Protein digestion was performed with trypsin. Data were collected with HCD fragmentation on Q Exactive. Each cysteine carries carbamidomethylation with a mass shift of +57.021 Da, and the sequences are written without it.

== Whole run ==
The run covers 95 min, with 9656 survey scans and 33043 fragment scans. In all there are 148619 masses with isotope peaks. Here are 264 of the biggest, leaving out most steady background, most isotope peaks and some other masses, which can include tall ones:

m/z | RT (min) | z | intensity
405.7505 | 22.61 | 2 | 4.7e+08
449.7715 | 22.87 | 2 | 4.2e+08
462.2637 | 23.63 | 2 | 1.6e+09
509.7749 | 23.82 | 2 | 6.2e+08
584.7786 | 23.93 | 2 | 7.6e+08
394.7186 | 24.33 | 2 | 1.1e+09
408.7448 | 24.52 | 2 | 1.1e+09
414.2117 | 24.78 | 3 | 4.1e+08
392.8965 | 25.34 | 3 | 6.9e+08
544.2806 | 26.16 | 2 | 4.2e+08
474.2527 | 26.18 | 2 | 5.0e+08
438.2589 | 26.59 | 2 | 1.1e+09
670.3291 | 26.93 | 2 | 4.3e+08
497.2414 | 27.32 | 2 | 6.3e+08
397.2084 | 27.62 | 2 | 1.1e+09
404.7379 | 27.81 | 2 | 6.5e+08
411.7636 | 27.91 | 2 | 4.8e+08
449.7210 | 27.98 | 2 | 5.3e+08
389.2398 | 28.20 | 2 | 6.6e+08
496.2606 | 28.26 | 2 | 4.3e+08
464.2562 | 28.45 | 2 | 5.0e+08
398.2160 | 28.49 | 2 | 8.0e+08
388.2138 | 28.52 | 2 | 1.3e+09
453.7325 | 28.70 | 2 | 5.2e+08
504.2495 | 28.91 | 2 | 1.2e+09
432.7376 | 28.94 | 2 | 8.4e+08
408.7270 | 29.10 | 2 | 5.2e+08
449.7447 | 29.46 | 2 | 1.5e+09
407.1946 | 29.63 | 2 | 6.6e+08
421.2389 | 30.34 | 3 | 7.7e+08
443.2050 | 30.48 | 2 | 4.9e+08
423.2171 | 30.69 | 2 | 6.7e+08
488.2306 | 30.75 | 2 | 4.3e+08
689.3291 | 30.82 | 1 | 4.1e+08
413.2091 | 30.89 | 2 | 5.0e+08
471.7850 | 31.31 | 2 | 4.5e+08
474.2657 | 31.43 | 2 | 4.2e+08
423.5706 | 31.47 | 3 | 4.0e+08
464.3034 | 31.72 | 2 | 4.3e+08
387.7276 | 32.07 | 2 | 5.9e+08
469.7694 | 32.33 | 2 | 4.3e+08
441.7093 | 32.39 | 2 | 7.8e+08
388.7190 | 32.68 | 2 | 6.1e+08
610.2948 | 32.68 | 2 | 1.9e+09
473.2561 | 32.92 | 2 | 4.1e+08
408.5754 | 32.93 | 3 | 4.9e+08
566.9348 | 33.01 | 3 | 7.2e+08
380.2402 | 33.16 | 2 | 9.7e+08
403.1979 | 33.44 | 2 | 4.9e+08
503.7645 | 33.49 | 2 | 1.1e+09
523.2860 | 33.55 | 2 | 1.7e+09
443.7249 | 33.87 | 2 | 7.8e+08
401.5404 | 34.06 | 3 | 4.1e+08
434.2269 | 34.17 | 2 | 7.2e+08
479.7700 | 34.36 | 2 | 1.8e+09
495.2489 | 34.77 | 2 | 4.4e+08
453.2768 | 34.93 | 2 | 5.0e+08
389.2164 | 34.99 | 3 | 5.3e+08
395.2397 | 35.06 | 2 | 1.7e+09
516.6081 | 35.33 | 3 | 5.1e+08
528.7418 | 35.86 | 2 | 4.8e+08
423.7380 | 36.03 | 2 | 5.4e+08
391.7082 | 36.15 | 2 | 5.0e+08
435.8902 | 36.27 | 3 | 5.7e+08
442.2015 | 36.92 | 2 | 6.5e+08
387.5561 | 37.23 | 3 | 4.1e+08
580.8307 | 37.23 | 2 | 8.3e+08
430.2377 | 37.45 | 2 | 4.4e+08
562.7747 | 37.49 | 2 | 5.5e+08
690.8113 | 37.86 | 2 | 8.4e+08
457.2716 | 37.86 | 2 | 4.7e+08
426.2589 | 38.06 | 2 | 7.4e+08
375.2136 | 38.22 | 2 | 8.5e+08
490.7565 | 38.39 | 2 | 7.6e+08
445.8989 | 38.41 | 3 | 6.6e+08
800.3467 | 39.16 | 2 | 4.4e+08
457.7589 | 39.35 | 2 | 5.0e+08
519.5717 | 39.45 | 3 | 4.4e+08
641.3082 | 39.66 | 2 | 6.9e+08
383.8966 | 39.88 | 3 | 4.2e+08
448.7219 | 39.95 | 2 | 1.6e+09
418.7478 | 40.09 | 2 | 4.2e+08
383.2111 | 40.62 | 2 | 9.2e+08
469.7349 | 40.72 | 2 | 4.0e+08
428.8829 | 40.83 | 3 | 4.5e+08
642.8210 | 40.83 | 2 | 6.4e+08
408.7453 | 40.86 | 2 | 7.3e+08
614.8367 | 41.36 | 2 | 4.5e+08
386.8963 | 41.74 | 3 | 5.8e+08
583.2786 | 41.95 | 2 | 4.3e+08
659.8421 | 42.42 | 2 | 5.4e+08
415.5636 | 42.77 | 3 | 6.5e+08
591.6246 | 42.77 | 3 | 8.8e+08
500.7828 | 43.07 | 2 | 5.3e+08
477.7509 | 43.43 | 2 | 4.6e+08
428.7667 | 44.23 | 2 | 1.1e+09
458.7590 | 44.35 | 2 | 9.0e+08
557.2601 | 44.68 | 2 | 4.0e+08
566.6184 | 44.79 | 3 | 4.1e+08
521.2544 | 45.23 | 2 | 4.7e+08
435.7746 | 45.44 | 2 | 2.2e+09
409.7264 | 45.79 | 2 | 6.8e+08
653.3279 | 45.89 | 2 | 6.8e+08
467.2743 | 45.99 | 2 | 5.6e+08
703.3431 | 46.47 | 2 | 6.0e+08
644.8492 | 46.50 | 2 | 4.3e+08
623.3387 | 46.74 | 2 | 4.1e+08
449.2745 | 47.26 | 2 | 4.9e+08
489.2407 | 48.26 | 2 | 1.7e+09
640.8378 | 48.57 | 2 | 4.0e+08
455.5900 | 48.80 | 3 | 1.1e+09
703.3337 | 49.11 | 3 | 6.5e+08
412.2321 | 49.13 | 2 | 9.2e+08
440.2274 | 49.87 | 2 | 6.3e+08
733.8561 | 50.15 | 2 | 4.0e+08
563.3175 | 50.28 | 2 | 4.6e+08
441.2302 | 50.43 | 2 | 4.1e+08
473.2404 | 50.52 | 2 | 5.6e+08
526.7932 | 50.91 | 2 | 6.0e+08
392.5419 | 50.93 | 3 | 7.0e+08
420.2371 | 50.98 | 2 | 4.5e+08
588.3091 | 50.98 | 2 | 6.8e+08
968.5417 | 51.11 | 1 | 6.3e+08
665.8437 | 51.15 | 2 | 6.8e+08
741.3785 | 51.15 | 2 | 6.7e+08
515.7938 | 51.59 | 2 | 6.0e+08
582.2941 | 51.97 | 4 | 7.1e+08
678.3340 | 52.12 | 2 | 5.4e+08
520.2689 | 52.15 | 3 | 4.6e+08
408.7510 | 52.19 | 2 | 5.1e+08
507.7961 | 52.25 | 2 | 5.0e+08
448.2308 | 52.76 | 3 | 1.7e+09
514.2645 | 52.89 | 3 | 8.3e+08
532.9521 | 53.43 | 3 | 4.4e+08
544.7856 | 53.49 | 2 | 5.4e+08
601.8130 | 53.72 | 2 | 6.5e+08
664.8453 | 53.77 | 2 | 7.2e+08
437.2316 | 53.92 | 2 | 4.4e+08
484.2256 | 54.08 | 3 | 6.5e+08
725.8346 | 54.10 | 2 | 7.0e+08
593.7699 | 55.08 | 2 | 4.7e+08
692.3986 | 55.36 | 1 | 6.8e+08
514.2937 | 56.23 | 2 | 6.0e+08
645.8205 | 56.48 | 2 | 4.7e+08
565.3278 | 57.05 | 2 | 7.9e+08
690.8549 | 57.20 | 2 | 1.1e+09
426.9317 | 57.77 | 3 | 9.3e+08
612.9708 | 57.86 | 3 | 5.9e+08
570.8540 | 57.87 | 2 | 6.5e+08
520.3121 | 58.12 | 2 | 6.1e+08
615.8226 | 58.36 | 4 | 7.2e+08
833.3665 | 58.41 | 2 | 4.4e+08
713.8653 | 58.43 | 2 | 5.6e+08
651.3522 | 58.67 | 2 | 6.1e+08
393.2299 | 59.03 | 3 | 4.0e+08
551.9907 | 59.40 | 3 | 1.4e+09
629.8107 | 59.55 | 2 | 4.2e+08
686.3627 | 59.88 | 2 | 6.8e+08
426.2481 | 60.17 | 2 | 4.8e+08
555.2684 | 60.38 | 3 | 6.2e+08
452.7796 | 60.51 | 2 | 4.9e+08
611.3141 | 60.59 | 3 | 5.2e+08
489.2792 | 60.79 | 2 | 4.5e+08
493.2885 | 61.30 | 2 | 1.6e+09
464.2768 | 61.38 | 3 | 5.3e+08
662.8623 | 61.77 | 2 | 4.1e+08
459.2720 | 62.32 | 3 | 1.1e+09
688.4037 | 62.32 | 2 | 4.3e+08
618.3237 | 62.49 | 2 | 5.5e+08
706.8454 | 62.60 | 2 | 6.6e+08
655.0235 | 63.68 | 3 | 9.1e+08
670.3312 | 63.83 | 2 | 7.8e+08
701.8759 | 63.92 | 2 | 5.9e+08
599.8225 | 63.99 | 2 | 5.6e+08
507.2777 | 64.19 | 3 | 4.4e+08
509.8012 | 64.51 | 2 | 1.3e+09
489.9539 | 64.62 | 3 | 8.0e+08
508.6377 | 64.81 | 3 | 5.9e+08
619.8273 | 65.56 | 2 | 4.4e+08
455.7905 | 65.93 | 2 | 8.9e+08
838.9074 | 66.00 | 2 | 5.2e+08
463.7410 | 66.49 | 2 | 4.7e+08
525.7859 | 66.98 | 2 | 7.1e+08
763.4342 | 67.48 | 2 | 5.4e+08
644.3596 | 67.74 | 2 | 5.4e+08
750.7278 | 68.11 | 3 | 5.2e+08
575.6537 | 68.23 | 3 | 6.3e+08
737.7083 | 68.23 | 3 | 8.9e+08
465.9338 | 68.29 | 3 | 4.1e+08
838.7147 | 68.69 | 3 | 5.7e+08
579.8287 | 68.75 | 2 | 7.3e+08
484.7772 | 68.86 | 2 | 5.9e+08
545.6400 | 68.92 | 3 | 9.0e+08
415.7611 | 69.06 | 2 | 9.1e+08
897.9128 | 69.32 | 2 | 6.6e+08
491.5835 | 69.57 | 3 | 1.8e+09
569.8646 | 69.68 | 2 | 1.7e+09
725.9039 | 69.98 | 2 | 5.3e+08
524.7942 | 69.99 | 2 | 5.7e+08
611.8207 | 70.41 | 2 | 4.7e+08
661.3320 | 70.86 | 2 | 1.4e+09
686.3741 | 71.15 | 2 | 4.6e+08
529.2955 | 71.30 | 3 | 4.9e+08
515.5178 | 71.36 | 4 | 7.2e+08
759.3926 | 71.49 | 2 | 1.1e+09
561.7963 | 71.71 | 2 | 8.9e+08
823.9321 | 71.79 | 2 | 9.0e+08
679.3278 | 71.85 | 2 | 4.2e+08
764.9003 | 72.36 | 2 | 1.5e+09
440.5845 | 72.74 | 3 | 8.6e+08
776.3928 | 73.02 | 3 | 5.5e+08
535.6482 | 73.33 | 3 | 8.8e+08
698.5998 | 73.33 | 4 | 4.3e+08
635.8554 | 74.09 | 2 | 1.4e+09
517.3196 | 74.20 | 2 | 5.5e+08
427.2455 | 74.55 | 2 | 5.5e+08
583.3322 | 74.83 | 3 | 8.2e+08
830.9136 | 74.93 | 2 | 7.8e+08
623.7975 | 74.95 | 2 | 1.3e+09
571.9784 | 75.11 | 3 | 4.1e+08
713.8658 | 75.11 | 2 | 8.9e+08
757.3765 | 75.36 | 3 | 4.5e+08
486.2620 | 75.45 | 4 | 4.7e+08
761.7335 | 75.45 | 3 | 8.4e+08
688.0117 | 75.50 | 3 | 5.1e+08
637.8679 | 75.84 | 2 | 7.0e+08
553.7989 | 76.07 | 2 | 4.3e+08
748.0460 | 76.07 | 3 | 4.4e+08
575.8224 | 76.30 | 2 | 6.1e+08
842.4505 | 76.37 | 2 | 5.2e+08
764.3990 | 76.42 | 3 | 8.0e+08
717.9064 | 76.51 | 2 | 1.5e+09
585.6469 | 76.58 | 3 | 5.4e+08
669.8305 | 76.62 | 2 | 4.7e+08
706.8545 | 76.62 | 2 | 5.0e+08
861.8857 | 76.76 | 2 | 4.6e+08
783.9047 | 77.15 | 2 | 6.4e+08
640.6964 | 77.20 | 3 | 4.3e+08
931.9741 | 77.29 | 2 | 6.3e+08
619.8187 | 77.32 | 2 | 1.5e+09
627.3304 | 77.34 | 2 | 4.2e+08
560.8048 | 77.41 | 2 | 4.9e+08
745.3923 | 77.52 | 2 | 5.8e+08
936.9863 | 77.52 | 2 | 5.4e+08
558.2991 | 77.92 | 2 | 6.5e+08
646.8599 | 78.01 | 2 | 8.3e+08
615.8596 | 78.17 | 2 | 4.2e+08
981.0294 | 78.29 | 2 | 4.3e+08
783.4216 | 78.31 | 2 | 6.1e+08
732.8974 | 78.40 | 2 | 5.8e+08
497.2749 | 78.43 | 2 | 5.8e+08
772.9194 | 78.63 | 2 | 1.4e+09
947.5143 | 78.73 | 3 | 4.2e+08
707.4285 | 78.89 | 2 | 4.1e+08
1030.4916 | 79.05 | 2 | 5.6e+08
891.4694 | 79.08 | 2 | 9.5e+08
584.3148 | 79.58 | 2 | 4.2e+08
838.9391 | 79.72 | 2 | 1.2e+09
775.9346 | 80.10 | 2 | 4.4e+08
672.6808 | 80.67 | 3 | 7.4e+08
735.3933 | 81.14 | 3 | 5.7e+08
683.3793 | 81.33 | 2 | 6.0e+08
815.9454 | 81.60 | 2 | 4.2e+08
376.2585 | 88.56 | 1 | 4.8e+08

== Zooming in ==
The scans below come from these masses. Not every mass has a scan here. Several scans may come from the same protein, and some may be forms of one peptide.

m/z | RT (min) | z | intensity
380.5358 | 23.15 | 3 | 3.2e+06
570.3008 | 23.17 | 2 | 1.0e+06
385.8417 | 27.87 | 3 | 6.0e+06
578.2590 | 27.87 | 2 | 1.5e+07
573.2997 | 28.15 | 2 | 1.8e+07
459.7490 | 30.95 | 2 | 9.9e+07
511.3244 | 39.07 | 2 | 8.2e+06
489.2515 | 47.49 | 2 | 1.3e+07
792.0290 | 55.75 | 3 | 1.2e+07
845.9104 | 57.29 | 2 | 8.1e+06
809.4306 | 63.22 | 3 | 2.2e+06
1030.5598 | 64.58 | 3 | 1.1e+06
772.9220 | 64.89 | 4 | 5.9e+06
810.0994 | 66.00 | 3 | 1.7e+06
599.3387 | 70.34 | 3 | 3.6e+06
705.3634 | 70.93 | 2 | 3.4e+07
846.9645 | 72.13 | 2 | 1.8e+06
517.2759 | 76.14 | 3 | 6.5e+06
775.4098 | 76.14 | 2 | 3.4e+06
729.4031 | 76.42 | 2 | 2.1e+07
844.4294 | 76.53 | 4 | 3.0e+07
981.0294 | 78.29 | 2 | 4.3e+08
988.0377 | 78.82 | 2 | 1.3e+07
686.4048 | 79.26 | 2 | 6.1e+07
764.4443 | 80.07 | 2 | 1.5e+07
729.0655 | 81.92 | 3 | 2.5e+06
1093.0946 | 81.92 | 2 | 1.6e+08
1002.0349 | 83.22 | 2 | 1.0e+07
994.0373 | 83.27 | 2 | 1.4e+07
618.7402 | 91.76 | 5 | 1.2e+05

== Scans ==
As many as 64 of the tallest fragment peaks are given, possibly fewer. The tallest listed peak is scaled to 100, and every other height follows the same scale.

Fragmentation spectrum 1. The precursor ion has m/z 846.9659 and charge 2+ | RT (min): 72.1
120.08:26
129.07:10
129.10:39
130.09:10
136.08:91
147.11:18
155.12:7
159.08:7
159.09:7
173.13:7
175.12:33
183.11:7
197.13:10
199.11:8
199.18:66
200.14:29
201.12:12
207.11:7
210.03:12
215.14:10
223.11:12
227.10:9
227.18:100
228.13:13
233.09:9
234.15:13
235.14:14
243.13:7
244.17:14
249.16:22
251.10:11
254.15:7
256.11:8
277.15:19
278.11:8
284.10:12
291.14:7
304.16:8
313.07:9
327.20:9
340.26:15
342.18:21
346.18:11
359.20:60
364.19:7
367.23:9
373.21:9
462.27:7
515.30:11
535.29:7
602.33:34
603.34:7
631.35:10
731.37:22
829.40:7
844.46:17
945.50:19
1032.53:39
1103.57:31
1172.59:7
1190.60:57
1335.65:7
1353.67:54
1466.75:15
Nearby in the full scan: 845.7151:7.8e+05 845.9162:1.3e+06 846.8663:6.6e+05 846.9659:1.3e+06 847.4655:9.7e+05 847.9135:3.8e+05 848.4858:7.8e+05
Assigned peaks: 227.18: b2+, 136.08: imm. Y, 199.18: a2+, 359.20: y3+, 1190.60: y12+, 1353.67: y13+, 1032.53: y10+, 602.33: y6+, 175.12: y1+, 1103.57: y11+, 731.37: y7+, 249.16: int IY-CO, 342.18: y3-NH3+, 277.15: int IY, 945.50: y9+, 844.46: y8+, 1466.75: y14+, 340.26: b3+, 223.11: int YS-CO, 346.18: int IYS-H2O, 251.10: int YS, 515.30: y5+, 197.13: int VP, 215.14: int TL, 233.09: int YS-H2O, 373.21: int ASTL, 159.08: int SA, 1172.59: y12-H2O+, 364.19: int IYS, 243.13: int LE, 1335.65: y13-H2O+, 254.15: int GVP
Candidate peptides:
  LLIYSASTLESGVPSR (confident, 99%)

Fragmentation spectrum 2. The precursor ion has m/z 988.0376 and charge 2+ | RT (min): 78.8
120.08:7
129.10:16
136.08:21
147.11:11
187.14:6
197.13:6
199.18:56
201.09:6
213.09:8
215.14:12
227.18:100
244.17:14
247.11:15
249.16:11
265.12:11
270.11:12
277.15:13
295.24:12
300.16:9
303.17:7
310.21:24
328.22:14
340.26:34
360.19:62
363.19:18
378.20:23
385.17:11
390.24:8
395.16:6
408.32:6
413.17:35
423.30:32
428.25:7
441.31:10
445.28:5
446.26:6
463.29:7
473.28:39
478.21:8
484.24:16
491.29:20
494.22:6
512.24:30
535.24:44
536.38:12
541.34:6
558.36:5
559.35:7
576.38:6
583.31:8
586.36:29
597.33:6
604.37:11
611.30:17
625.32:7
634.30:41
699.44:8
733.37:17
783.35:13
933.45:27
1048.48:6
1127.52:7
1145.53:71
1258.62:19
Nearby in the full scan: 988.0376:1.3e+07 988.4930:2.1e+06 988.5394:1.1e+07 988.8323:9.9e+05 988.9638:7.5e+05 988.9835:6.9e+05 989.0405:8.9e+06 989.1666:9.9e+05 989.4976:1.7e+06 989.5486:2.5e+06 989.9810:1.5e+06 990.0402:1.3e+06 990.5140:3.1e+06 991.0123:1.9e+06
Assigned peaks: 227.18: b2+, 1145.53: y11+, 360.19: int IYT-H2O, 199.18: a2+, 535.24: y5+, 634.30: y6+, 413.17: int PDGE(me), 340.26: b3+, 512.24: int PDGE(me)V, 586.36: b5-H2O+, 933.45: y9+, 310.21: int TIL-H2O, 378.20: int IYT, 136.08: imm. Y, 491.29: int LIYT, 1258.62: y12+, 363.19: y3+, 611.30: int PDGE(me)VV, 733.37: y7+, 129.10: y1-H2O+, 247.11: int YT-H2O, 328.22: int TIL, 277.15: int IY, 215.14: int TI, 270.11: int PDG, 249.16: int IY-CO, 604.37: b5+, 147.11: y1+, 265.12: int YT, 300.16: int GE(me)V, 699.44: b6-H2O+, 213.09: int PD, 390.24: int LIY, 478.21: y4+, 1127.52: y11-H2O+, 187.14: int TI-CO, 1048.48: y10+, 201.09: int GE(me), 197.13: int TI-H2O, 576.38: a5+
Candidate peptides:
  LLIYTILPDGE(me)VVGDSEK (leaning, 80%)
  LLITYILPDGE(me)VVGDSEK (doubtful, 5%)
The peaks leave doubt about the order of one residue pair.

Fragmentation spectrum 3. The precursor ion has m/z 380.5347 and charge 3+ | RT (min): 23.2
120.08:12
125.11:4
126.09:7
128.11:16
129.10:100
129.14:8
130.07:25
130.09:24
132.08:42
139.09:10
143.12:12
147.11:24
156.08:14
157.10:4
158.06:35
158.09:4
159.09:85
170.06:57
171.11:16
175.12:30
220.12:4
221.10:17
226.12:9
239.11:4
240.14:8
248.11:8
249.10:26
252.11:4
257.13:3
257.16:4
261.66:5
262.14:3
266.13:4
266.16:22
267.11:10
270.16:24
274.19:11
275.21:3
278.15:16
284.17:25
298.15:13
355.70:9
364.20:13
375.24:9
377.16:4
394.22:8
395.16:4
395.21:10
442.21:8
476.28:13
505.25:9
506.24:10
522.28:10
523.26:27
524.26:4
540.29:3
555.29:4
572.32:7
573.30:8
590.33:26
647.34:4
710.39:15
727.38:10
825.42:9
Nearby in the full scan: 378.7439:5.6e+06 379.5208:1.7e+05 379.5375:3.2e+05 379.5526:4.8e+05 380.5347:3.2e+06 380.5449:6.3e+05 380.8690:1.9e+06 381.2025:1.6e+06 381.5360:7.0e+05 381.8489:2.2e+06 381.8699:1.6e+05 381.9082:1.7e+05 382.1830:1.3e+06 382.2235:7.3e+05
Assigned peaks: 129.10: y1-H2O+, 159.09: imm. W, 523.26: y4-NH3+, 284.17: y2+, 130.09: y1-NH3+, 147.11: y1+, 266.16: y2-H2O+, 710.39: y6+, 298.15: b2-NH3+, 395.21: y3-NH3+, 522.28: y4-H2O+, 355.70: y6++, 825.42: y7+, 394.22: y3-H2O+, 158.09: b2++, 540.29: y4+, 262.14: y4-NH3++
Candidate peptides:
  WKDGLQQHK (fairly confident, 90%)

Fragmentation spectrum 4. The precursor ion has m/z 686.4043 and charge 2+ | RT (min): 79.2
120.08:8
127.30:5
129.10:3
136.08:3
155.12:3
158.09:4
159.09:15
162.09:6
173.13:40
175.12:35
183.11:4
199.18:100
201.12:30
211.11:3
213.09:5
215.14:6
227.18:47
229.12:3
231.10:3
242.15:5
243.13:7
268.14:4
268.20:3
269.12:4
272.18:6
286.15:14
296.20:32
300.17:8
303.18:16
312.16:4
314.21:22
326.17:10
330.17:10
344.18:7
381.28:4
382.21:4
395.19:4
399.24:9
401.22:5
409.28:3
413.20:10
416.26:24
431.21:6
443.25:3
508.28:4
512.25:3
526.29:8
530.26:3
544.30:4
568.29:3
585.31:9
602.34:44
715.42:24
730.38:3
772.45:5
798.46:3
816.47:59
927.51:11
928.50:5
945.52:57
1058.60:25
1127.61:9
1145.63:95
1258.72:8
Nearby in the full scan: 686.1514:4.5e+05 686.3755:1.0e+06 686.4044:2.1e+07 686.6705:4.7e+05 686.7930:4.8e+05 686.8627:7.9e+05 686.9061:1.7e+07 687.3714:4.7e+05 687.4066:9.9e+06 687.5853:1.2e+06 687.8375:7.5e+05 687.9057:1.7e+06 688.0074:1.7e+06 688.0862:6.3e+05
Assigned peaks: 199.18: a2+, 1145.63: y9+, 816.47: y6+, 945.52: y7+, 227.18: b2+, 602.34: y4+, 173.13: int LS-CO, 175.12: y1+, 296.20: b3-H2O+, 201.12: int LS, 1058.60: y8+, 715.42: y5+, 416.26: y3+, 314.21: b3+, 303.18: y2+, 159.09: imm. W, 286.15: y2-NH3+, 927.51: y7-H2O+, 330.17: int SLE, 326.17: int LET-H2O, 1127.61: y9-H2O+, 399.24: y3-NH3+, 585.31: y4-NH3+, 300.17: int LW, 1258.72: y10+, 344.18: int LET, 243.13: int LE, 215.14: int TL, 272.18: int LW-CO, 431.21: int SLET, 213.09: int ET-H2O, 242.15: int LQ, 401.22: int TLW, 183.11: int LS-H2O, 158.09: y1-NH3+, 312.16: int SLE-H2O, 798.46: y6-H2O+, 443.25: int LSLE, 530.26: int ETLW, 231.10: int ET, 409.28: b4-H2O+
Candidate peptides:
  LLSLETLWLQR (confident, 99%)

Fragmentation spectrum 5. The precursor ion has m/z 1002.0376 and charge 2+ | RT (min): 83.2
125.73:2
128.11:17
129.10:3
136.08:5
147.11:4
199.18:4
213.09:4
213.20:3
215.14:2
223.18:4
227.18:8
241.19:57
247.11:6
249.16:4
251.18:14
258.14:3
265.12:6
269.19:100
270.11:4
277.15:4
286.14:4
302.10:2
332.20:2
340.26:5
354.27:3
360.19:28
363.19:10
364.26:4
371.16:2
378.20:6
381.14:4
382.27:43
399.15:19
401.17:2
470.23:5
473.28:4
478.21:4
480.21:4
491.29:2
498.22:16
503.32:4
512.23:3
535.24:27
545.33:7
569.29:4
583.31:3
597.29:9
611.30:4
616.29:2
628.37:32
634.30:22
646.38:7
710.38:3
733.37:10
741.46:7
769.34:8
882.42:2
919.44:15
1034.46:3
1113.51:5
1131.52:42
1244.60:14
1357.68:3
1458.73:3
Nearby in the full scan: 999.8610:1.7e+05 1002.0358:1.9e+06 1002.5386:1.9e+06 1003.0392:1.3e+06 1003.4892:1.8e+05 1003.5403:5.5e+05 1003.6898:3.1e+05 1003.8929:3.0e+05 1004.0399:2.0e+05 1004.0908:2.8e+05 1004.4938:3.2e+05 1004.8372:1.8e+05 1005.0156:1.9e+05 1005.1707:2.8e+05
Assigned peaks: 269.19: b2+, 241.19: a2+, 382.27: b3+, 1131.52: y11+, 628.37: b5-H2O+, 360.19: int IYT-H2O, 535.24: y5+, 634.30: y6+, 399.15: int PDGE, 128.11: a1+, 498.22: int PDGEV, 919.44: y9+, 1244.60: y12+, 251.18: b2-H2O+, 363.19: y3+, 733.37: y7+, 597.29: int PDGEVV, 227.18: int LI, 741.46: b6-H2O+, 646.38: b5+, 545.33: b4+, 378.20: int IYT, 265.12: int YT, 247.11: int YT-H2O, 136.08: imm. Y, 1113.51: y11-H2O+, 147.11: y1+, 270.11: int PDG, 277.15: int IY, 478.21: y4+, 364.26: b3-H2O+, 286.14: int GEV, 213.09: int PD, 249.16: int IY-CO, 199.18: int LI-CO, 129.10: y1-H2O+, 1034.46: y10+, 1458.73: y14+, 1357.68: y13+, 354.27: a3+, 258.14: y2-H2O+, 401.17: int DGEV, 215.14: int TI, 616.29: y6-H2O+, 302.10: int DGE, 491.29: int LIYT
Candidate peptides:
  (ac)-LLIYTILPDGEVVGDSEK (fairly confident, 90%)

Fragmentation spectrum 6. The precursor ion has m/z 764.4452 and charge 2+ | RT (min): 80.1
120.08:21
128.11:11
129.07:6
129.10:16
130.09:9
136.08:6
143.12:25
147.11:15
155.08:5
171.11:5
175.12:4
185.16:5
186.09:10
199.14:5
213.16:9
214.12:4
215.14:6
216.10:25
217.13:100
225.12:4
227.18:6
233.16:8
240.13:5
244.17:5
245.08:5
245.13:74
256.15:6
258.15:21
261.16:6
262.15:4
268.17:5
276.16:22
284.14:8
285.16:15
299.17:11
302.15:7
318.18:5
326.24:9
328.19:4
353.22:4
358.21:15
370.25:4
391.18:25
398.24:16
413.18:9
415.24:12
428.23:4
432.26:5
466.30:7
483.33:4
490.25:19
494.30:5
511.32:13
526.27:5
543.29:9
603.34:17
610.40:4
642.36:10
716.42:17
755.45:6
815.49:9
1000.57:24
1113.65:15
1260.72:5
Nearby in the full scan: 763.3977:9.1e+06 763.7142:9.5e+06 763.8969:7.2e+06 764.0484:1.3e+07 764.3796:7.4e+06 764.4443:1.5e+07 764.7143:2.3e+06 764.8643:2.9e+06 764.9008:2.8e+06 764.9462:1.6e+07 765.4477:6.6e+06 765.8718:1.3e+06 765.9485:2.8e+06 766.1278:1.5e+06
Assigned peaks: 391.18: y3+, 143.12: a2+, 1000.57: y9+, 276.16: y2+, 258.15: y2-H2O+, 120.08: imm. F, 490.25: y4+, 716.42: y6+, 603.34: y5+, 129.10: y1-H2O+, 398.24: int LGQV, 1113.65: y10+, 358.21: int IPF, 285.16: int GQV, 147.11: y1+, 415.24: b4+, 299.17: int LGQ, 642.36: int PFLGQV, 543.29: int PFLGQ, 326.24: int VLL, 130.09: y1-NH3+, 815.49: y7+, 171.11: b2+, 268.17: b3+, 1260.72: y11+, 328.19: int LVD
Candidate peptides:
  GIPFLGQVLLVDEK (confident, 99%)

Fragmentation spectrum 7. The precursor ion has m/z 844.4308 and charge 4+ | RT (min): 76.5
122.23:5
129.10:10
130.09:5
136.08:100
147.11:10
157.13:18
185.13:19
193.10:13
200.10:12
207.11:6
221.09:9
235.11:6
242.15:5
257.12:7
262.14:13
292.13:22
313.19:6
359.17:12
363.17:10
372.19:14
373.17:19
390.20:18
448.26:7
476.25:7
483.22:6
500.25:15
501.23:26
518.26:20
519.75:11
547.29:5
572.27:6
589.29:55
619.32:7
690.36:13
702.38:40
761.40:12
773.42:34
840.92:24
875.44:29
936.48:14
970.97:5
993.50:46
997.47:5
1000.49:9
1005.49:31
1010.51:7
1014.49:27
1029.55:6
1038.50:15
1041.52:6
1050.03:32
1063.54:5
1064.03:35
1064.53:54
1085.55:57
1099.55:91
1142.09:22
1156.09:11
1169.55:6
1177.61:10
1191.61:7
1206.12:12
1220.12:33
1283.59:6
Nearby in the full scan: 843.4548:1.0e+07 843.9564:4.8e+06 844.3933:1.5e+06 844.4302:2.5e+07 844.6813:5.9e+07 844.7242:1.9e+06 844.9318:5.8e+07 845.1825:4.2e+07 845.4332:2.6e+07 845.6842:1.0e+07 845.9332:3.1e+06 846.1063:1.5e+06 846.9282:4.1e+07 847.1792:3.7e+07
Assigned peaks: 136.08: imm. Y, 1099.55: b19++, 589.29: y5+, 1064.53: y10+, 993.50: y9+, 702.38: y6+, 1064.03: b18++, 773.42: y7+, 1220.12: b22++, 1005.49: b17-H2O++, 875.44: b8+, 1014.49: b17++, 501.23: y4-NH3+, 840.92: b14++, 292.13: int AGY, 518.26: y4+, 185.13: int LA, 373.17: y3-NH3+, 390.20: y3+, 157.13: int LA-CO, 500.25: y4-H2O+, 1038.50: b9+, 372.19: y3-H2O+, 936.48: y8+, 690.36: b6+, 193.10: int GY-CO, 262.14: y2+, 359.17: b3+, 200.10: int AQ, 761.40: b7+, 519.75: b9++, 1156.09: b20++, 1177.61: y11+, 129.10: y1-H2O+, 147.11: y1+, 363.17: int AGYA, 221.09: int GY, 1191.61: b21++, 1010.51: a9+, 257.12: int QQ, 619.32: b5+, 313.19: int LAQ, 207.11: int YA-CO, 1283.59: b11+, 235.11: int YA, 572.27: y5-NH3+, 1169.55: b10+, 242.15: int LQ, 130.09: y1-NH3+, 970.97: b16++
Candidate peptides:
  SRDFLAANYMNLQRPYSVAIAGYALAQQDK (confident, 99%)

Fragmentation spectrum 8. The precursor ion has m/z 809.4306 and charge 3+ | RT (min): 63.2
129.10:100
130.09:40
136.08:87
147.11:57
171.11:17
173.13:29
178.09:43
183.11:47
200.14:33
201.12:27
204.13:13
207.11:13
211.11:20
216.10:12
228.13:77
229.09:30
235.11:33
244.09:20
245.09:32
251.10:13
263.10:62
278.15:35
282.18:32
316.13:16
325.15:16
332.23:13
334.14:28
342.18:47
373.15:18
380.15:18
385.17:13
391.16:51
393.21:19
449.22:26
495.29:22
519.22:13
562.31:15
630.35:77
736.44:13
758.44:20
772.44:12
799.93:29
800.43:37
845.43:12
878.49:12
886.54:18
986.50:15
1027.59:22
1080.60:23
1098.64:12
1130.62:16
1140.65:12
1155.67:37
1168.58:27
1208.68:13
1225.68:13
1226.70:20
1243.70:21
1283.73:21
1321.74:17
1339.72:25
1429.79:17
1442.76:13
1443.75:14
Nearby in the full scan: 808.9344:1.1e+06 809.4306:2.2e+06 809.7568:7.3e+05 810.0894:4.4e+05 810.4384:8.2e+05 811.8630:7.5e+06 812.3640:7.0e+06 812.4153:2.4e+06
Assigned peaks: 129.10: y1-H2O+, 136.08: imm. Y, 147.11: y1+, 183.11: b2-H2O+, 130.09: y1-NH3+, 282.18: b3-H2O+, 173.13: a2+, 201.12: b2+, 1080.60: y11+, 495.29: y4+, 1321.74: y13+, 736.44: y7+, 204.13: y2+, 332.23: y3+
Candidate peptides:
  VTVAYAENGTVLQGSTVAAVYKGK (fairly confident, 90%)

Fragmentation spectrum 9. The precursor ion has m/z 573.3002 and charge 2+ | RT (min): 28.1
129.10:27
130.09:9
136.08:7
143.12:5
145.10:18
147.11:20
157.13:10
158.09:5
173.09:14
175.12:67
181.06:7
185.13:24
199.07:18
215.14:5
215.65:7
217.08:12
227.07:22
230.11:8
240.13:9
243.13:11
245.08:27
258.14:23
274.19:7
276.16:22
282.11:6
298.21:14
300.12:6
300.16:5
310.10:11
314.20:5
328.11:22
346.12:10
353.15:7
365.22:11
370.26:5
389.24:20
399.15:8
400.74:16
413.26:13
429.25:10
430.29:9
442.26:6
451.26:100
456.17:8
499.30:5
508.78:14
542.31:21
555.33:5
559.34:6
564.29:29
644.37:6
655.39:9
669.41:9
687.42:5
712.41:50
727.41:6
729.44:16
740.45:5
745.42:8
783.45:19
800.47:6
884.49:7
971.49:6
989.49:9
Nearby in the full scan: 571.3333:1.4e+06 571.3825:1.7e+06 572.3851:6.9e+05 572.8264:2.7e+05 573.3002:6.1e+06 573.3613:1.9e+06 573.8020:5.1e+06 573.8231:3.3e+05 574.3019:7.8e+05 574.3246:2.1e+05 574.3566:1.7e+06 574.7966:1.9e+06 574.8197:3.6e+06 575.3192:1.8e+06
Assigned peaks: 451.26: y8++, 175.12: y1+, 712.41: y6-NH3+, 564.29: precursor-H2O++, 245.08: b2+, 227.07: b2-H2O+, 328.11: b3-H2O+, 542.31: y4-NH3+, 783.45: y7-NH3+, 145.10: int TA-CO, 400.74: y7++, 729.44: y6+, 508.78: y9++, 173.09: int TA, 413.26: y3-NH3+, 217.08: a2+, 365.22: y6++, 243.13: int LE, 346.12: b3+, 655.39: y5-NH3+, 430.29: y3+, 456.17: b5-H2O+, 399.15: b4-H2O+, 230.11: int TAG, 884.49: y8-NH3+, 442.26: y8-H2O++, 971.49: b9+, 800.47: y7+, 559.34: y4+, 300.16: int GLE, 158.09: y1-NH3+, 215.14: int LE-CO
Candidate peptides:
  EDTAGLEVRR (confident, 99%)

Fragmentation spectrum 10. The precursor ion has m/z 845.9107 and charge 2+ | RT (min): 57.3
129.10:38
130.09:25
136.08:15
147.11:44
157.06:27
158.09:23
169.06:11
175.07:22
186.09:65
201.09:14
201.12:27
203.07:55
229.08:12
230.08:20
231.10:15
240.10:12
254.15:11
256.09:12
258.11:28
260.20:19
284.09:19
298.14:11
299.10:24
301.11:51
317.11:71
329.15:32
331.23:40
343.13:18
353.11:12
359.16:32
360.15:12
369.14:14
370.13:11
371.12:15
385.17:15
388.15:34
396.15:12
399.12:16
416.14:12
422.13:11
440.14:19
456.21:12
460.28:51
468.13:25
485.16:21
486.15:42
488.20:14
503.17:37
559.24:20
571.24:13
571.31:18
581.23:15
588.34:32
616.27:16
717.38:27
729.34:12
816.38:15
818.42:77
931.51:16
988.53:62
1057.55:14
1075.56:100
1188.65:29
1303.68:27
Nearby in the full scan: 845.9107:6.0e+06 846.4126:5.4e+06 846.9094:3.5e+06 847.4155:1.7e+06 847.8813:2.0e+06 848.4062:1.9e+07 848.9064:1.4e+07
Assigned peaks: 1075.56: y10+, 818.42: y7+, 317.11: b3+, 186.09: int NA, 988.53: y9+, 203.07: b2+, 301.11: int DNA, 460.28: y4+, 147.11: y1+, 486.15: b5-NH3+, 331.23: y3+, 129.10: y1-H2O+, 503.17: b5+, 388.15: b4+, 329.15: int QEA, 588.34: y5+, 359.16: int TEQ, 1188.65: y11+, 258.11: int EQ, 717.38: y6+, 1303.68: y12+, 201.12: int LS, 130.09: y1-NH3+, 299.10: b3-H2O+, 158.09: int NA-CO, 175.07: a2+, 485.16: b5-H2O+, 230.08: int DN, 260.20: y2+, 571.31: y5-NH3+, 931.51: y8+, 371.12: b4-NH3+, 231.10: int TE, 1057.55: y10-H2O+, 201.09: int EA, 488.20: int TEQE, 416.14: int DNAD, 360.15: a4+, 240.10: int EQ-H2O, 370.13: b4-H2O+
Candidate peptides:
  SDNADLSGITEQEALK (confident, 99%)

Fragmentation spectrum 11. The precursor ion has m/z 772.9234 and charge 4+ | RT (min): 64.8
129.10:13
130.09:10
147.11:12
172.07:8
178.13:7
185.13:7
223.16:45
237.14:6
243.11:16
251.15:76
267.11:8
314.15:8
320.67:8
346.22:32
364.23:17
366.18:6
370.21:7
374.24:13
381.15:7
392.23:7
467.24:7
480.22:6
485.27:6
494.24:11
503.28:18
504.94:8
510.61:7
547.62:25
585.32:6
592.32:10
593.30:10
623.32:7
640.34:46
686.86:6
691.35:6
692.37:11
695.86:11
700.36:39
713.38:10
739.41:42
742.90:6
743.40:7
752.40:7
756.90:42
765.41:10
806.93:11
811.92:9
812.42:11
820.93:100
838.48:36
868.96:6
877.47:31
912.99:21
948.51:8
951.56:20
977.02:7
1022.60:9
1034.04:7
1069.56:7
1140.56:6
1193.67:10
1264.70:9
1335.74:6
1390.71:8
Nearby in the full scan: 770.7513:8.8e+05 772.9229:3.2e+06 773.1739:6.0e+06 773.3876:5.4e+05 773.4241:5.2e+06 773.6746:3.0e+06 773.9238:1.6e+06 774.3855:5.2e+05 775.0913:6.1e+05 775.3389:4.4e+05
Assigned peaks: 820.93: b14++, 251.15: b2+, 640.34: y5+, 223.16: a2+, 756.90: b13++, 739.41: y6+, 700.36: b12++, 838.48: y7+, 346.22: b3-H2O+, 877.47: b15++, 547.62: b14+++, 912.99: b16++, 951.56: y8+, 503.28: y4+, 364.23: b3+, 243.11: int AGN, 129.10: y1-H2O+, 374.24: y3+, 147.11: y1+, 812.42: b14-NH3++, 494.24: int HENL, 1193.67: y11+, 130.09: y1-NH3+, 713.38: b20+++, 592.32: b10++, 811.92: b14-H2O++, 1264.70: y12+, 1022.60: y9+, 504.94: b13+++, 320.67: y5++, 267.11: int HE, 314.15: int AAGN, 172.07: int GN, 948.51: b17++, 381.15: int HEN, 1069.56: b20++, 185.13: int LA, 1034.04: b19++, 977.02: b18++, 467.24: b12+++, 623.32: y5-NH3+, 370.21: y6++, 237.14: int VH, 480.22: int VHEN, 485.27: y4-H2O+, 585.32: b15+++, 691.35: b12-H2O++, 366.18: int VHE, 868.96: b15-NH3++, 1335.74: y13+
Candidate peptides:
  HLLHTVNRPDSELQLAAGNALVVHENLK (confident, 99%)

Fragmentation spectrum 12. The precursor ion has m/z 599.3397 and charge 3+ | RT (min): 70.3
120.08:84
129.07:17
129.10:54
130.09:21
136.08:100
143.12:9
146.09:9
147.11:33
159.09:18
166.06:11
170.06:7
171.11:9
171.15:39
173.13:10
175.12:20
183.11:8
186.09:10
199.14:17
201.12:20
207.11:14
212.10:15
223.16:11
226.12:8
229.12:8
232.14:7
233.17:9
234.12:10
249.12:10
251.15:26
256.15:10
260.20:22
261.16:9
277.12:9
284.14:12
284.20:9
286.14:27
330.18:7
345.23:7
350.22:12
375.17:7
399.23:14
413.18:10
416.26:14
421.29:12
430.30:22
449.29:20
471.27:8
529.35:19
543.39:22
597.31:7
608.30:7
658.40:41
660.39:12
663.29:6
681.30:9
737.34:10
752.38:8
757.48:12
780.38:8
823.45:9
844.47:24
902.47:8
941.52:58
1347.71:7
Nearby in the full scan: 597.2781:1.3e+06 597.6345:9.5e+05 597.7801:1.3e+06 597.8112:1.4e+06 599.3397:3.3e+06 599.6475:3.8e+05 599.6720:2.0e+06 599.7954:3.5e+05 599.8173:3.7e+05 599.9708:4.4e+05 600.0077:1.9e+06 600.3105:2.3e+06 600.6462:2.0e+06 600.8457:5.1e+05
Assigned peaks: 136.08: imm. Y, 129.10: y1-H2O+, 171.15: a2+, 147.11: y1+, 286.14: int DIG, 430.30: y4+, 260.20: y2+, 543.39: y5+, 130.09: y1-NH3+, 449.29: b4+, 199.14: b2+, 399.23: int DIGL, 660.39: b6+, 757.48: y7+, 421.29: a4+, 350.22: int VLH, 284.20: int IGL, 823.45: b7+, 375.17: int PNY, 1347.71: y12+
Candidate peptides:
  VVLHPNYSEVDIGLIK (confident, 99%)
Probably co-isolated: AGQPWELALGR (2+), giving 129.07: b2+, 175.12: y1+, 232.14: y2+, 345.23: y3+, 416.26: y4+, 529.35: y5+, 844.47: y7+, 941.52: y8+

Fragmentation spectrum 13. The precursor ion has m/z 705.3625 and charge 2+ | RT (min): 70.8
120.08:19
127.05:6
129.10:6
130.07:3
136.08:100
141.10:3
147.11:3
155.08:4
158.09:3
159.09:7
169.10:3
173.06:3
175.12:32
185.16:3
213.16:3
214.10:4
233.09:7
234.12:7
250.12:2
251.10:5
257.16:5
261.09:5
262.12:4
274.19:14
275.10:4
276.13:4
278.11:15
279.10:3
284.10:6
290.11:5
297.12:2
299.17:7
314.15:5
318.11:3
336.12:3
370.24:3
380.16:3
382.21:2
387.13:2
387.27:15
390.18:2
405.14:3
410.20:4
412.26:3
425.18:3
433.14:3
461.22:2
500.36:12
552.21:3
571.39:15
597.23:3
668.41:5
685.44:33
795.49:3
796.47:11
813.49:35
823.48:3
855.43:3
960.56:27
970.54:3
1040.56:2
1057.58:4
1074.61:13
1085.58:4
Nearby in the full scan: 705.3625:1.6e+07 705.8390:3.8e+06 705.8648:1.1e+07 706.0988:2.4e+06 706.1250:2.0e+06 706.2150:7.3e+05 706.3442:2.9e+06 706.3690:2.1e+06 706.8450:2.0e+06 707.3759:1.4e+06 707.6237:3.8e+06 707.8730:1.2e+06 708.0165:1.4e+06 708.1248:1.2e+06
Assigned peaks: 136.08: imm. Y, 813.49: y7+, 685.44: y6+, 175.12: y1+, 960.56: y8+, 120.08: imm. F, 387.27: y3+, 571.39: y5+, 278.11: int YN, 274.19: y2+, 1074.61: y9+, 500.36: y4+, 796.47: y7-NH3+, 299.17: int NAL, 234.12: int NF-CO, 251.10: int DY-CO, 257.16: y2-NH3+, 314.15: int QNA, 668.41: y6-NH3+, 1057.58: y9-NH3+, 262.12: int NF, 276.13: int FQ, 370.24: y3-NH3+, 318.11: b3-H2O+, 433.14: b4-NH3+, 597.23: b5+, 158.09: y1-NH3+, 425.18: int YNF, 336.12: b3+, 185.16: int LV-CO, 412.26: int NALL, 279.10: int DY, 213.16: int LV, 173.06: b2+, 390.18: int NFQ, 250.12: int YN-CO, 461.22: int FQNA
Candidate peptides:
  GDYNFQNALLVR (confident, 99%)

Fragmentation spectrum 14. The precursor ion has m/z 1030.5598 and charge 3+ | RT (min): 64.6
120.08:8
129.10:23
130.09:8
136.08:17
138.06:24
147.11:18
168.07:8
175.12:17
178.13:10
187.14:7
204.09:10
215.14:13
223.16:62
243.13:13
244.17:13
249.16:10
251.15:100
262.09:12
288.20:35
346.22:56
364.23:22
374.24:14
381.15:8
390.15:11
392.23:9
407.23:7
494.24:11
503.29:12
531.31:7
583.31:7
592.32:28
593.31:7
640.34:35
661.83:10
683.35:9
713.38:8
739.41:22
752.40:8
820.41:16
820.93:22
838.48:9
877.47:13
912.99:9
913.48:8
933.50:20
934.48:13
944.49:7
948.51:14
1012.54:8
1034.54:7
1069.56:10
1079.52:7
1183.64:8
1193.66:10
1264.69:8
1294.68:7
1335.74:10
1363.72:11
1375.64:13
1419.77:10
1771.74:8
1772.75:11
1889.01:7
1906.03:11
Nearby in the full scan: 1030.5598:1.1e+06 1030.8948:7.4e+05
Assigned peaks: 251.15: b2+, 223.16: a2+, 346.22: b3-H2O+, 640.34: y5+, 592.32: b10++, 129.10: y1-H2O+, 739.41: y6+, 820.93: b14++, 364.23: b3+, 147.11: y1+, 374.24: y3+, 948.51: b17++, 215.14: int EL-CO, 877.47: b15++, 243.13: int EL, 503.29: y4+, 494.24: int HENL, 1906.03: y18+, 1193.66: y11+, 1069.56: b20++, 1335.74: y13+, 1419.77: y26++, 912.99: b16++, 838.48: y7+, 1264.69: y12+, 381.15: int HEN, 130.09: y1-NH3+, 1183.64: b10+, 1294.68: y24++, 583.31: b10-H2O++, 1889.01: y18-NH3+
Candidate peptides:
  HLLHTVNRPDSELQLAAGNALVVHENLK selected as M+1 (confident, 99%)

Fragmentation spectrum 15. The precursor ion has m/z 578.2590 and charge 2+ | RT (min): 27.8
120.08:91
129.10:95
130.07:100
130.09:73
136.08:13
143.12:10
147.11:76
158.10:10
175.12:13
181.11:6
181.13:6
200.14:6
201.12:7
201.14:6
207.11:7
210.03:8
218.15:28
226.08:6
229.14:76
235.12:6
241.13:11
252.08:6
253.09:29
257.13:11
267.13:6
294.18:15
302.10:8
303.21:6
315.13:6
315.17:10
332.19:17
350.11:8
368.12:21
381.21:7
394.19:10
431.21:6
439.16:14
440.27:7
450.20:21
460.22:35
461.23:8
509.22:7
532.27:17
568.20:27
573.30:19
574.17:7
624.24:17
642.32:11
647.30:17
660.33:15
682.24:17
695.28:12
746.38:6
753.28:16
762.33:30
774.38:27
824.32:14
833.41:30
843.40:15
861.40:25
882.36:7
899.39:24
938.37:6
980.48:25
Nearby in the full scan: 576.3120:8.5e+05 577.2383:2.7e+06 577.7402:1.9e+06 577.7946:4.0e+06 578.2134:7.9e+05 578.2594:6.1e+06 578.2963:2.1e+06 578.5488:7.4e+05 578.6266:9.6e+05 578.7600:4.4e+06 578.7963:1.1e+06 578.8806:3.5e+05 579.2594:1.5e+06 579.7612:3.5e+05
Assigned peaks: 532.27: y4+, 647.30: y5+, 624.24: b4+, 175.12: y1+, 136.08: imm. Y, 509.22: b3+
Candidate peptides:
  (ac)-M(ox)YRDDLER (fairly confident, 90%)

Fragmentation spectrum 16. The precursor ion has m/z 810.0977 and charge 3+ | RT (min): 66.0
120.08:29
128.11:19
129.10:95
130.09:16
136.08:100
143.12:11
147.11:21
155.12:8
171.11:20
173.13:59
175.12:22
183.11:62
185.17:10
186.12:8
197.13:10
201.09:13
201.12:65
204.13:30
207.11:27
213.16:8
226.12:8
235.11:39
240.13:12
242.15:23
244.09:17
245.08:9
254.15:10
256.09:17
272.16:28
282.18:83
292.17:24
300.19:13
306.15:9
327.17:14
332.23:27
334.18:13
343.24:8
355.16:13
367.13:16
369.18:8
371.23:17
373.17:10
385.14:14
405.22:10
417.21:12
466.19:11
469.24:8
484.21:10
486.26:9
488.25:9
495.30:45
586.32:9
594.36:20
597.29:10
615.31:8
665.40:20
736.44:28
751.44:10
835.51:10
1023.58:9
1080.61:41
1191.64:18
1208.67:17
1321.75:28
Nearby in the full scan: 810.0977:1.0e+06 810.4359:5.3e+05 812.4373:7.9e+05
Assigned peaks: 136.08: imm. Y, 129.10: y1-H2O+, 282.18: b3-H2O+, 201.12: b2+, 183.11: b2-H2O+, 173.13: a2+, 495.30: y4+, 1080.61: y11+, 235.11: int AY, 204.13: y2+, 272.16: int TVA, 1321.75: y13+, 736.44: y7+, 332.23: y3+, 207.11: int AY-CO, 292.17: int YK, 242.15: int LQ, 147.11: y1+, 171.11: int VA, 594.36: y5+, 665.40: y6+, 1191.64: y12-NH3+, 1208.67: y12+, 371.23: b4+, 130.09: y1-NH3+, 334.18: int VAY, 201.09: int AE, 300.19: b3+, 143.12: int VA-CO, 835.51: y8+, 185.17: int VL-CO, 373.17: int N(deam)GTV, 254.15: int TVA-H2O, 405.22: int VAYA, 306.15: int AYA, 1023.58: y10+, 245.08: int EN(deam), 343.24: a4+, 186.12: y2-H2O+, 213.16: int VL
Candidate peptides:
  VTVAYAEN(deam)GTVLQGSTVAAVYKGK selected as M+1 (fairly confident, 90%)

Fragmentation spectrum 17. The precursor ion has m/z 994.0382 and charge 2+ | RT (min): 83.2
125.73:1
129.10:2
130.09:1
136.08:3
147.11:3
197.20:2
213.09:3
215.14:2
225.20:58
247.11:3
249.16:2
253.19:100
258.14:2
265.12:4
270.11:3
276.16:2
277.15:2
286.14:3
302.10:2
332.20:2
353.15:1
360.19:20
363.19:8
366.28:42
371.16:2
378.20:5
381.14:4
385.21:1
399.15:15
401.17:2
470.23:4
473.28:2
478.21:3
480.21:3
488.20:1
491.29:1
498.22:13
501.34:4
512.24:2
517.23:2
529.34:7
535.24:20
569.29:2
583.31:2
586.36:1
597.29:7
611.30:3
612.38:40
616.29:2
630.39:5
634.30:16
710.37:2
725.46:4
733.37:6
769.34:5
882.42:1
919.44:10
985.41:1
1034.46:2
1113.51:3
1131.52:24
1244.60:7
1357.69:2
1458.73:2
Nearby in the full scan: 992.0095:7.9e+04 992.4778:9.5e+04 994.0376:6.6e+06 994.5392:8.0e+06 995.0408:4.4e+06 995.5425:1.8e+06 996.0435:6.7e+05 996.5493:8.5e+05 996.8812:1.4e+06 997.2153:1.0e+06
Relative to scan 5, this peptide measures about 16.00 Da lighter. The peaks in common include scan 5's y6+, y7+, y9+, y10+, y11+, y12+, y13+ and y14+. Shifted by that mass: scan 5's b2+ to 253.19, b3+ to 366.28, b4+ to 529.34, b5+ to 630.39.
Assigned peaks: 253.19: b2+, 225.20: a2+, 366.28: b3+, 612.38: b5-H2O+, 1131.52: y11+, 360.19: int IYT-H2O, 535.24: y5+, 634.30: y6+, 399.15: int PDGE, 498.22: int PDGEV, 919.44: y9+, 363.19: y3+, 1244.60: y12+, 597.29: int PDGEVV, 529.34: b4+, 733.37: y7+, 378.20: int IYT, 630.39: b5+, 725.46: b6-H2O+, 265.12: int YT, 501.34: a4+, 270.11: int PDG, 247.11: int YT-H2O, 478.21: y4+, 286.14: int GEV, 1113.51: y11-H2O+, 213.09: int PD, 147.11: y1+, 136.08: imm. Y, 129.10: y1-H2O+, 1034.46: y10+, 277.15: int IY, 249.16: int IY-CO, 276.16: y2+, 1357.69: y13+, 258.14: y2-H2O+, 302.10: int DGE, 401.17: int DGEV, 616.29: y6-H2O+, 1458.73: y14+, 215.14: int TI, 517.23: y5-H2O+, 130.09: y1-NH3+, 491.29: int LIYT, 385.21: int GEVV
Candidate peptides:
  (+26)-LLIYTILPDGEVVGDSEK (fairly confident, 90%)

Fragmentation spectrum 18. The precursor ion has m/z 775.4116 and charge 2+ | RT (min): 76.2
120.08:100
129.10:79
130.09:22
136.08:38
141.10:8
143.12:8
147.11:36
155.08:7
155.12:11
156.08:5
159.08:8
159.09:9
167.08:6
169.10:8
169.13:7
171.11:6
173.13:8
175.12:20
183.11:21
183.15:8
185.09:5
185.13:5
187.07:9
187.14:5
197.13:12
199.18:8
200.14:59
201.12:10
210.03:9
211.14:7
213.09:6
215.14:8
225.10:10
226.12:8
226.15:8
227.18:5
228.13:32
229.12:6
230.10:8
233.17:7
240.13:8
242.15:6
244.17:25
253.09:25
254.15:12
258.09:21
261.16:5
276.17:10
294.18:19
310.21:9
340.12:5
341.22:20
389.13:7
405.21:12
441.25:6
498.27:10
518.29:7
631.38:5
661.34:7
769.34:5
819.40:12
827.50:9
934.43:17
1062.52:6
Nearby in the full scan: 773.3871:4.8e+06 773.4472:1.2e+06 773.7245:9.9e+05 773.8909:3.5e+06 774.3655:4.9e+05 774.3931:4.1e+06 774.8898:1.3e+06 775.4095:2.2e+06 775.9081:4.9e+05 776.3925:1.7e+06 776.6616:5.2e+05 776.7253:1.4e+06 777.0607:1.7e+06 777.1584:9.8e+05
Assigned peaks: 120.08: imm. F, 129.10: y1-H2O+, 200.14: a2+, 136.08: imm. Y, 147.11: y1+, 228.13: b2+, 130.09: y1-NH3+, 341.22: b3+, 294.18: y2+, 934.43: y8+, 819.40: y7+, 276.17: y2-H2O+, 498.27: y4+, 159.08: int SA, 199.18: int LL-CO, 661.34: y5+, 233.17: int LF-CO, 1062.52: y9+, 441.25: y3+, 227.18: int LL, 261.16: int LF
Candidate peptides:
  NLLFKDSAYGFFK (fairly confident, 90%)

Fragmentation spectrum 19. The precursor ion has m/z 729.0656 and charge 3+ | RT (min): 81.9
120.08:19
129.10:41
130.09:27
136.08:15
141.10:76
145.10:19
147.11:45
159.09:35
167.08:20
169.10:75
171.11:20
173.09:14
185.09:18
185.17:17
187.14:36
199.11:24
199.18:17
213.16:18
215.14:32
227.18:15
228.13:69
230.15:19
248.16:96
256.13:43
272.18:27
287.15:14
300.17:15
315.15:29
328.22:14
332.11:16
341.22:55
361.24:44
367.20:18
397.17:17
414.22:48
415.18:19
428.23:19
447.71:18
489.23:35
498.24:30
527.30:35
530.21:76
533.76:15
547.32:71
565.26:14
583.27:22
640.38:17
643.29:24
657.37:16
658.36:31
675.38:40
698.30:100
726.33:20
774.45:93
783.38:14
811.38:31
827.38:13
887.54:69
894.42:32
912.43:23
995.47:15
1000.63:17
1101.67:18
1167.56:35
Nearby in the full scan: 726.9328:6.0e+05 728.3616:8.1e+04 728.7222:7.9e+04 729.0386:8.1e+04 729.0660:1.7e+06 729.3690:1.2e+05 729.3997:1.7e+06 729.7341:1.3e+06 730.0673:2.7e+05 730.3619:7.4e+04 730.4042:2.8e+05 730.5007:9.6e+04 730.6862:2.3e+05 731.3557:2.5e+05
Assigned peaks: 698.30: b7+, 248.16: y2+, 774.45: y6+, 141.10: a2+, 530.21: int PTSED, 169.10: b2+, 547.32: y4+, 228.13: int VQ, 887.54: y7+, 341.22: int IVQ, 414.22: int VQW, 147.11: y1+, 361.24: y3+, 129.10: y1-H2O+, 675.38: y5+, 187.14: int LT-CO, 527.30: int IVQW, 159.09: imm. W, 1167.56: b12-H2O+, 215.14: int LT, 894.42: b9-H2O+, 658.36: y5-NH3+, 811.38: b8+, 315.15: int QW, 272.18: int WI-CO, 130.09: y1-NH3+, 199.11: int PT, 643.29: int PTSEDL, 912.43: b9+, 583.27: b6+, 171.11: int PT-CO, 428.23: int QWI, 230.15: y2-H2O+, 145.10: int TA-CO, 213.16: int IV, 1101.67: y9+, 367.20: b4+, 199.18: int LI-CO, 185.17: int IV-CO, 332.11: int SED, 657.37: y5-H2O+, 995.47: b10-H2O+, 300.17: int WI, 227.18: int LI, 287.15: int QW-CO, 565.26: b6-H2O+, 173.09: int TA, 328.22: int TLI
Candidate peptides:
  PAPTSEDLTTATLIVQWITK (confident, 99%)

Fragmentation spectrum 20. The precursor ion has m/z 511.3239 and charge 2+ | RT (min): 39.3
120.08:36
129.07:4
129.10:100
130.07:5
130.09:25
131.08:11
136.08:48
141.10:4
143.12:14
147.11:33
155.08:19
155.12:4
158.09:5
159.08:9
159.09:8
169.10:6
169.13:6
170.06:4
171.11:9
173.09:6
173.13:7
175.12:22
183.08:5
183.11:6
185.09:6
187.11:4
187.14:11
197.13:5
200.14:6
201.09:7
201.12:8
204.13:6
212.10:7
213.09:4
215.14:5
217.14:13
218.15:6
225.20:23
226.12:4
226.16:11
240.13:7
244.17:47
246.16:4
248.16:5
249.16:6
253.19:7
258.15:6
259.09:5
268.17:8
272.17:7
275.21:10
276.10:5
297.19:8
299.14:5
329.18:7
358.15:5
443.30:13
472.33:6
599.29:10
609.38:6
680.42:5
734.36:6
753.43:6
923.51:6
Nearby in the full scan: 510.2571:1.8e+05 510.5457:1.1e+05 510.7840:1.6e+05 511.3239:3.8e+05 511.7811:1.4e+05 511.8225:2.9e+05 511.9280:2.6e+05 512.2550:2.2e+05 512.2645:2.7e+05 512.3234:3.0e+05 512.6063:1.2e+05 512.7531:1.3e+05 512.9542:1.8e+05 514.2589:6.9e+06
Assigned peaks: 175.12: y1+, 472.33: y4+, 609.38: y5+, 158.09: y1-NH3+, 680.42: y6+
Candidate peptides:
  KRGAHLALR (leaning, 75%)
  other (doubtful, 25%)

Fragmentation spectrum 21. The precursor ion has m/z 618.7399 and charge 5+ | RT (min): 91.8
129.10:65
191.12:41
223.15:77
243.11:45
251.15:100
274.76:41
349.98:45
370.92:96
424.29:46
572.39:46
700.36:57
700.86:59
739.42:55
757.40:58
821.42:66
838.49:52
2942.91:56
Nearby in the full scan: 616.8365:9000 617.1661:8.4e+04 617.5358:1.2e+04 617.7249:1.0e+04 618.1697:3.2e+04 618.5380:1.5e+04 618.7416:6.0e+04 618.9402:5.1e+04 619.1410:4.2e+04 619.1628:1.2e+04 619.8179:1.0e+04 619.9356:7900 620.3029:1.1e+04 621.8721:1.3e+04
Assigned peaks: 251.15: b2+, 223.15: a2+, 821.42: b14++, 129.10: y1-H2O+, 700.86: b12++, 757.40: b13++, 739.42: y6+, 838.49: y7+, 243.11: int AGN
Candidate peptides:
  HLLHTVN(deam)RPDSELQLAAGNALVVHENLK (tentative, 50%)
  other (tentative, 50%)

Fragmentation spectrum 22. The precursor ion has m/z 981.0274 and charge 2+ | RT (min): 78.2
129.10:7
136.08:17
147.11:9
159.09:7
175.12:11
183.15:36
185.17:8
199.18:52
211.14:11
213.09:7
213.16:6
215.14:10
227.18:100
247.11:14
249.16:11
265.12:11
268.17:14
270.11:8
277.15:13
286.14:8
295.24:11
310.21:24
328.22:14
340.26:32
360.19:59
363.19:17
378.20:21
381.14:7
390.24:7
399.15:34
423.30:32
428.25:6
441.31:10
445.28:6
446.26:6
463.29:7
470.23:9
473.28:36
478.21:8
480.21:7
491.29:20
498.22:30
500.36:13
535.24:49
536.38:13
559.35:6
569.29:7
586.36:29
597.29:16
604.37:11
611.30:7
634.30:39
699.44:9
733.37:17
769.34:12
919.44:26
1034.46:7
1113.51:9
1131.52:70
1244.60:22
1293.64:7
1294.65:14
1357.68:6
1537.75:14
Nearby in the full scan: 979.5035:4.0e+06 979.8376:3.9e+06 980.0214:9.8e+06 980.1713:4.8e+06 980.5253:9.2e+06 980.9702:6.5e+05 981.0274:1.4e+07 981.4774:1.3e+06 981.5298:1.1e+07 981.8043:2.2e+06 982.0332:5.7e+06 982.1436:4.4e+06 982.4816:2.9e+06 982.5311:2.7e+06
Against scan 17, the neutral mass is about 26.02 Da lighter. Shared peaks include that scan's y5+, y6+, y7+, y9+, y10+, y11+, y12+ and y13+. Moved by the same mass: that scan's b2+ to 227.18, b3+ to 340.26, b5+ to 604.37.
Assigned peaks: 227.18: b2+, 1131.52: y11+, 360.19: int IYT-H2O, 199.18: a2+, 535.24: y5+, 634.30: y6+, 183.15: int LP-CO, 399.15: int PDGE, 340.26: b3+, 498.22: int PDGEV, 586.36: b5-H2O+, 919.44: y9+, 310.21: int TIL-H2O, 1244.60: y12+, 378.20: int IYT, 491.29: int LIYT, 363.19: y3+, 136.08: imm. Y, 733.37: y7+, 597.29: int PDGEVV, 328.22: int TIL, 247.11: int YT-H2O, 277.15: int IY, 249.16: int IY-CO, 211.14: int LP, 604.37: b5+, 265.12: int YT, 215.14: int TI, 147.11: y1+, 699.44: b6-H2O+, 1113.51: y11-H2O+, 270.11: int PDG, 478.21: y4+, 286.14: int GEV, 213.09: int PD, 129.10: y1-H2O+, 390.24: int LIY, 1034.46: y10+, 1357.68: y13+
Candidate peptides:
  LLIYTILPDGEVVGDSEK (fairly confident, 90%)
  LLITYILPDGEVVGDSEK (doubtful, 5%)
The peaks leave doubt about the order of one residue pair.

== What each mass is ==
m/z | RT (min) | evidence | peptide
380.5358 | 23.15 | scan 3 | WKDGLQQHK
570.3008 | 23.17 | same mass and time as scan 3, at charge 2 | WKDGLQQHK
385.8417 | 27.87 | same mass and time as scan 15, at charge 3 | (ac)-M(ox)YRDDLER
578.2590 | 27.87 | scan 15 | (ac)-M(ox)YRDDLER
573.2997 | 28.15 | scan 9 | EDTAGLEVRR
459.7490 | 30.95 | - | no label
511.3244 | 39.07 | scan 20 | KRGAHLALR (uncertain)
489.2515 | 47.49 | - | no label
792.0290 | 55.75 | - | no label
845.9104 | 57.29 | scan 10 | SDNADLSGITEQEALK
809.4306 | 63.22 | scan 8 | VTVAYAENGTVLQGSTVAAVYKGK
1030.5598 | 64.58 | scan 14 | HLLHTVNRPDSELQLAAGNALVVHENLK selected as M+1
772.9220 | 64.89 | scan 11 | HLLHTVNRPDSELQLAAGNALVVHENLK
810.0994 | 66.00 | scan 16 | VTVAYAEN(deam)GTVLQGSTVAAVYKGK selected as M+1
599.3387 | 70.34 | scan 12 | VVLHPNYSEVDIGLIK
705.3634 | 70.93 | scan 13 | GDYNFQNALLVR
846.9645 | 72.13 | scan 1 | LLIYSASTLESGVPSR
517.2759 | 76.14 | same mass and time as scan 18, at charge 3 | NLLFKDSAYGFFK
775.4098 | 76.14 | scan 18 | NLLFKDSAYGFFK
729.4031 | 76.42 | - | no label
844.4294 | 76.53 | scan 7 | SRDFLAANYMNLQRPYSVAIAGYALAQQDK
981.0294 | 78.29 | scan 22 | LLIYTILPDGEVVGDSEK
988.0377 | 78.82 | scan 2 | LLIYTILPDGE(me)VVGDSEK (uncertain)
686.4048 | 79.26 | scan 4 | LLSLETLWLQR
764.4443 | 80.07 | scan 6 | GIPFLGQVLLVDEK
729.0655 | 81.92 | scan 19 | PAPTSEDLTTATLIVQWITK
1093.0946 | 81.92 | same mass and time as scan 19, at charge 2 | PAPTSEDLTTATLIVQWITK
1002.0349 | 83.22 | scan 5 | (ac)-LLIYTILPDGEVVGDSEK
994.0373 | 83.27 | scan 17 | (+26)-LLIYTILPDGEVVGDSEK
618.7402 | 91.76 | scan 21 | HLLHTVN(deam)RPDSELQLAAGNALVVHENLK (only a guess)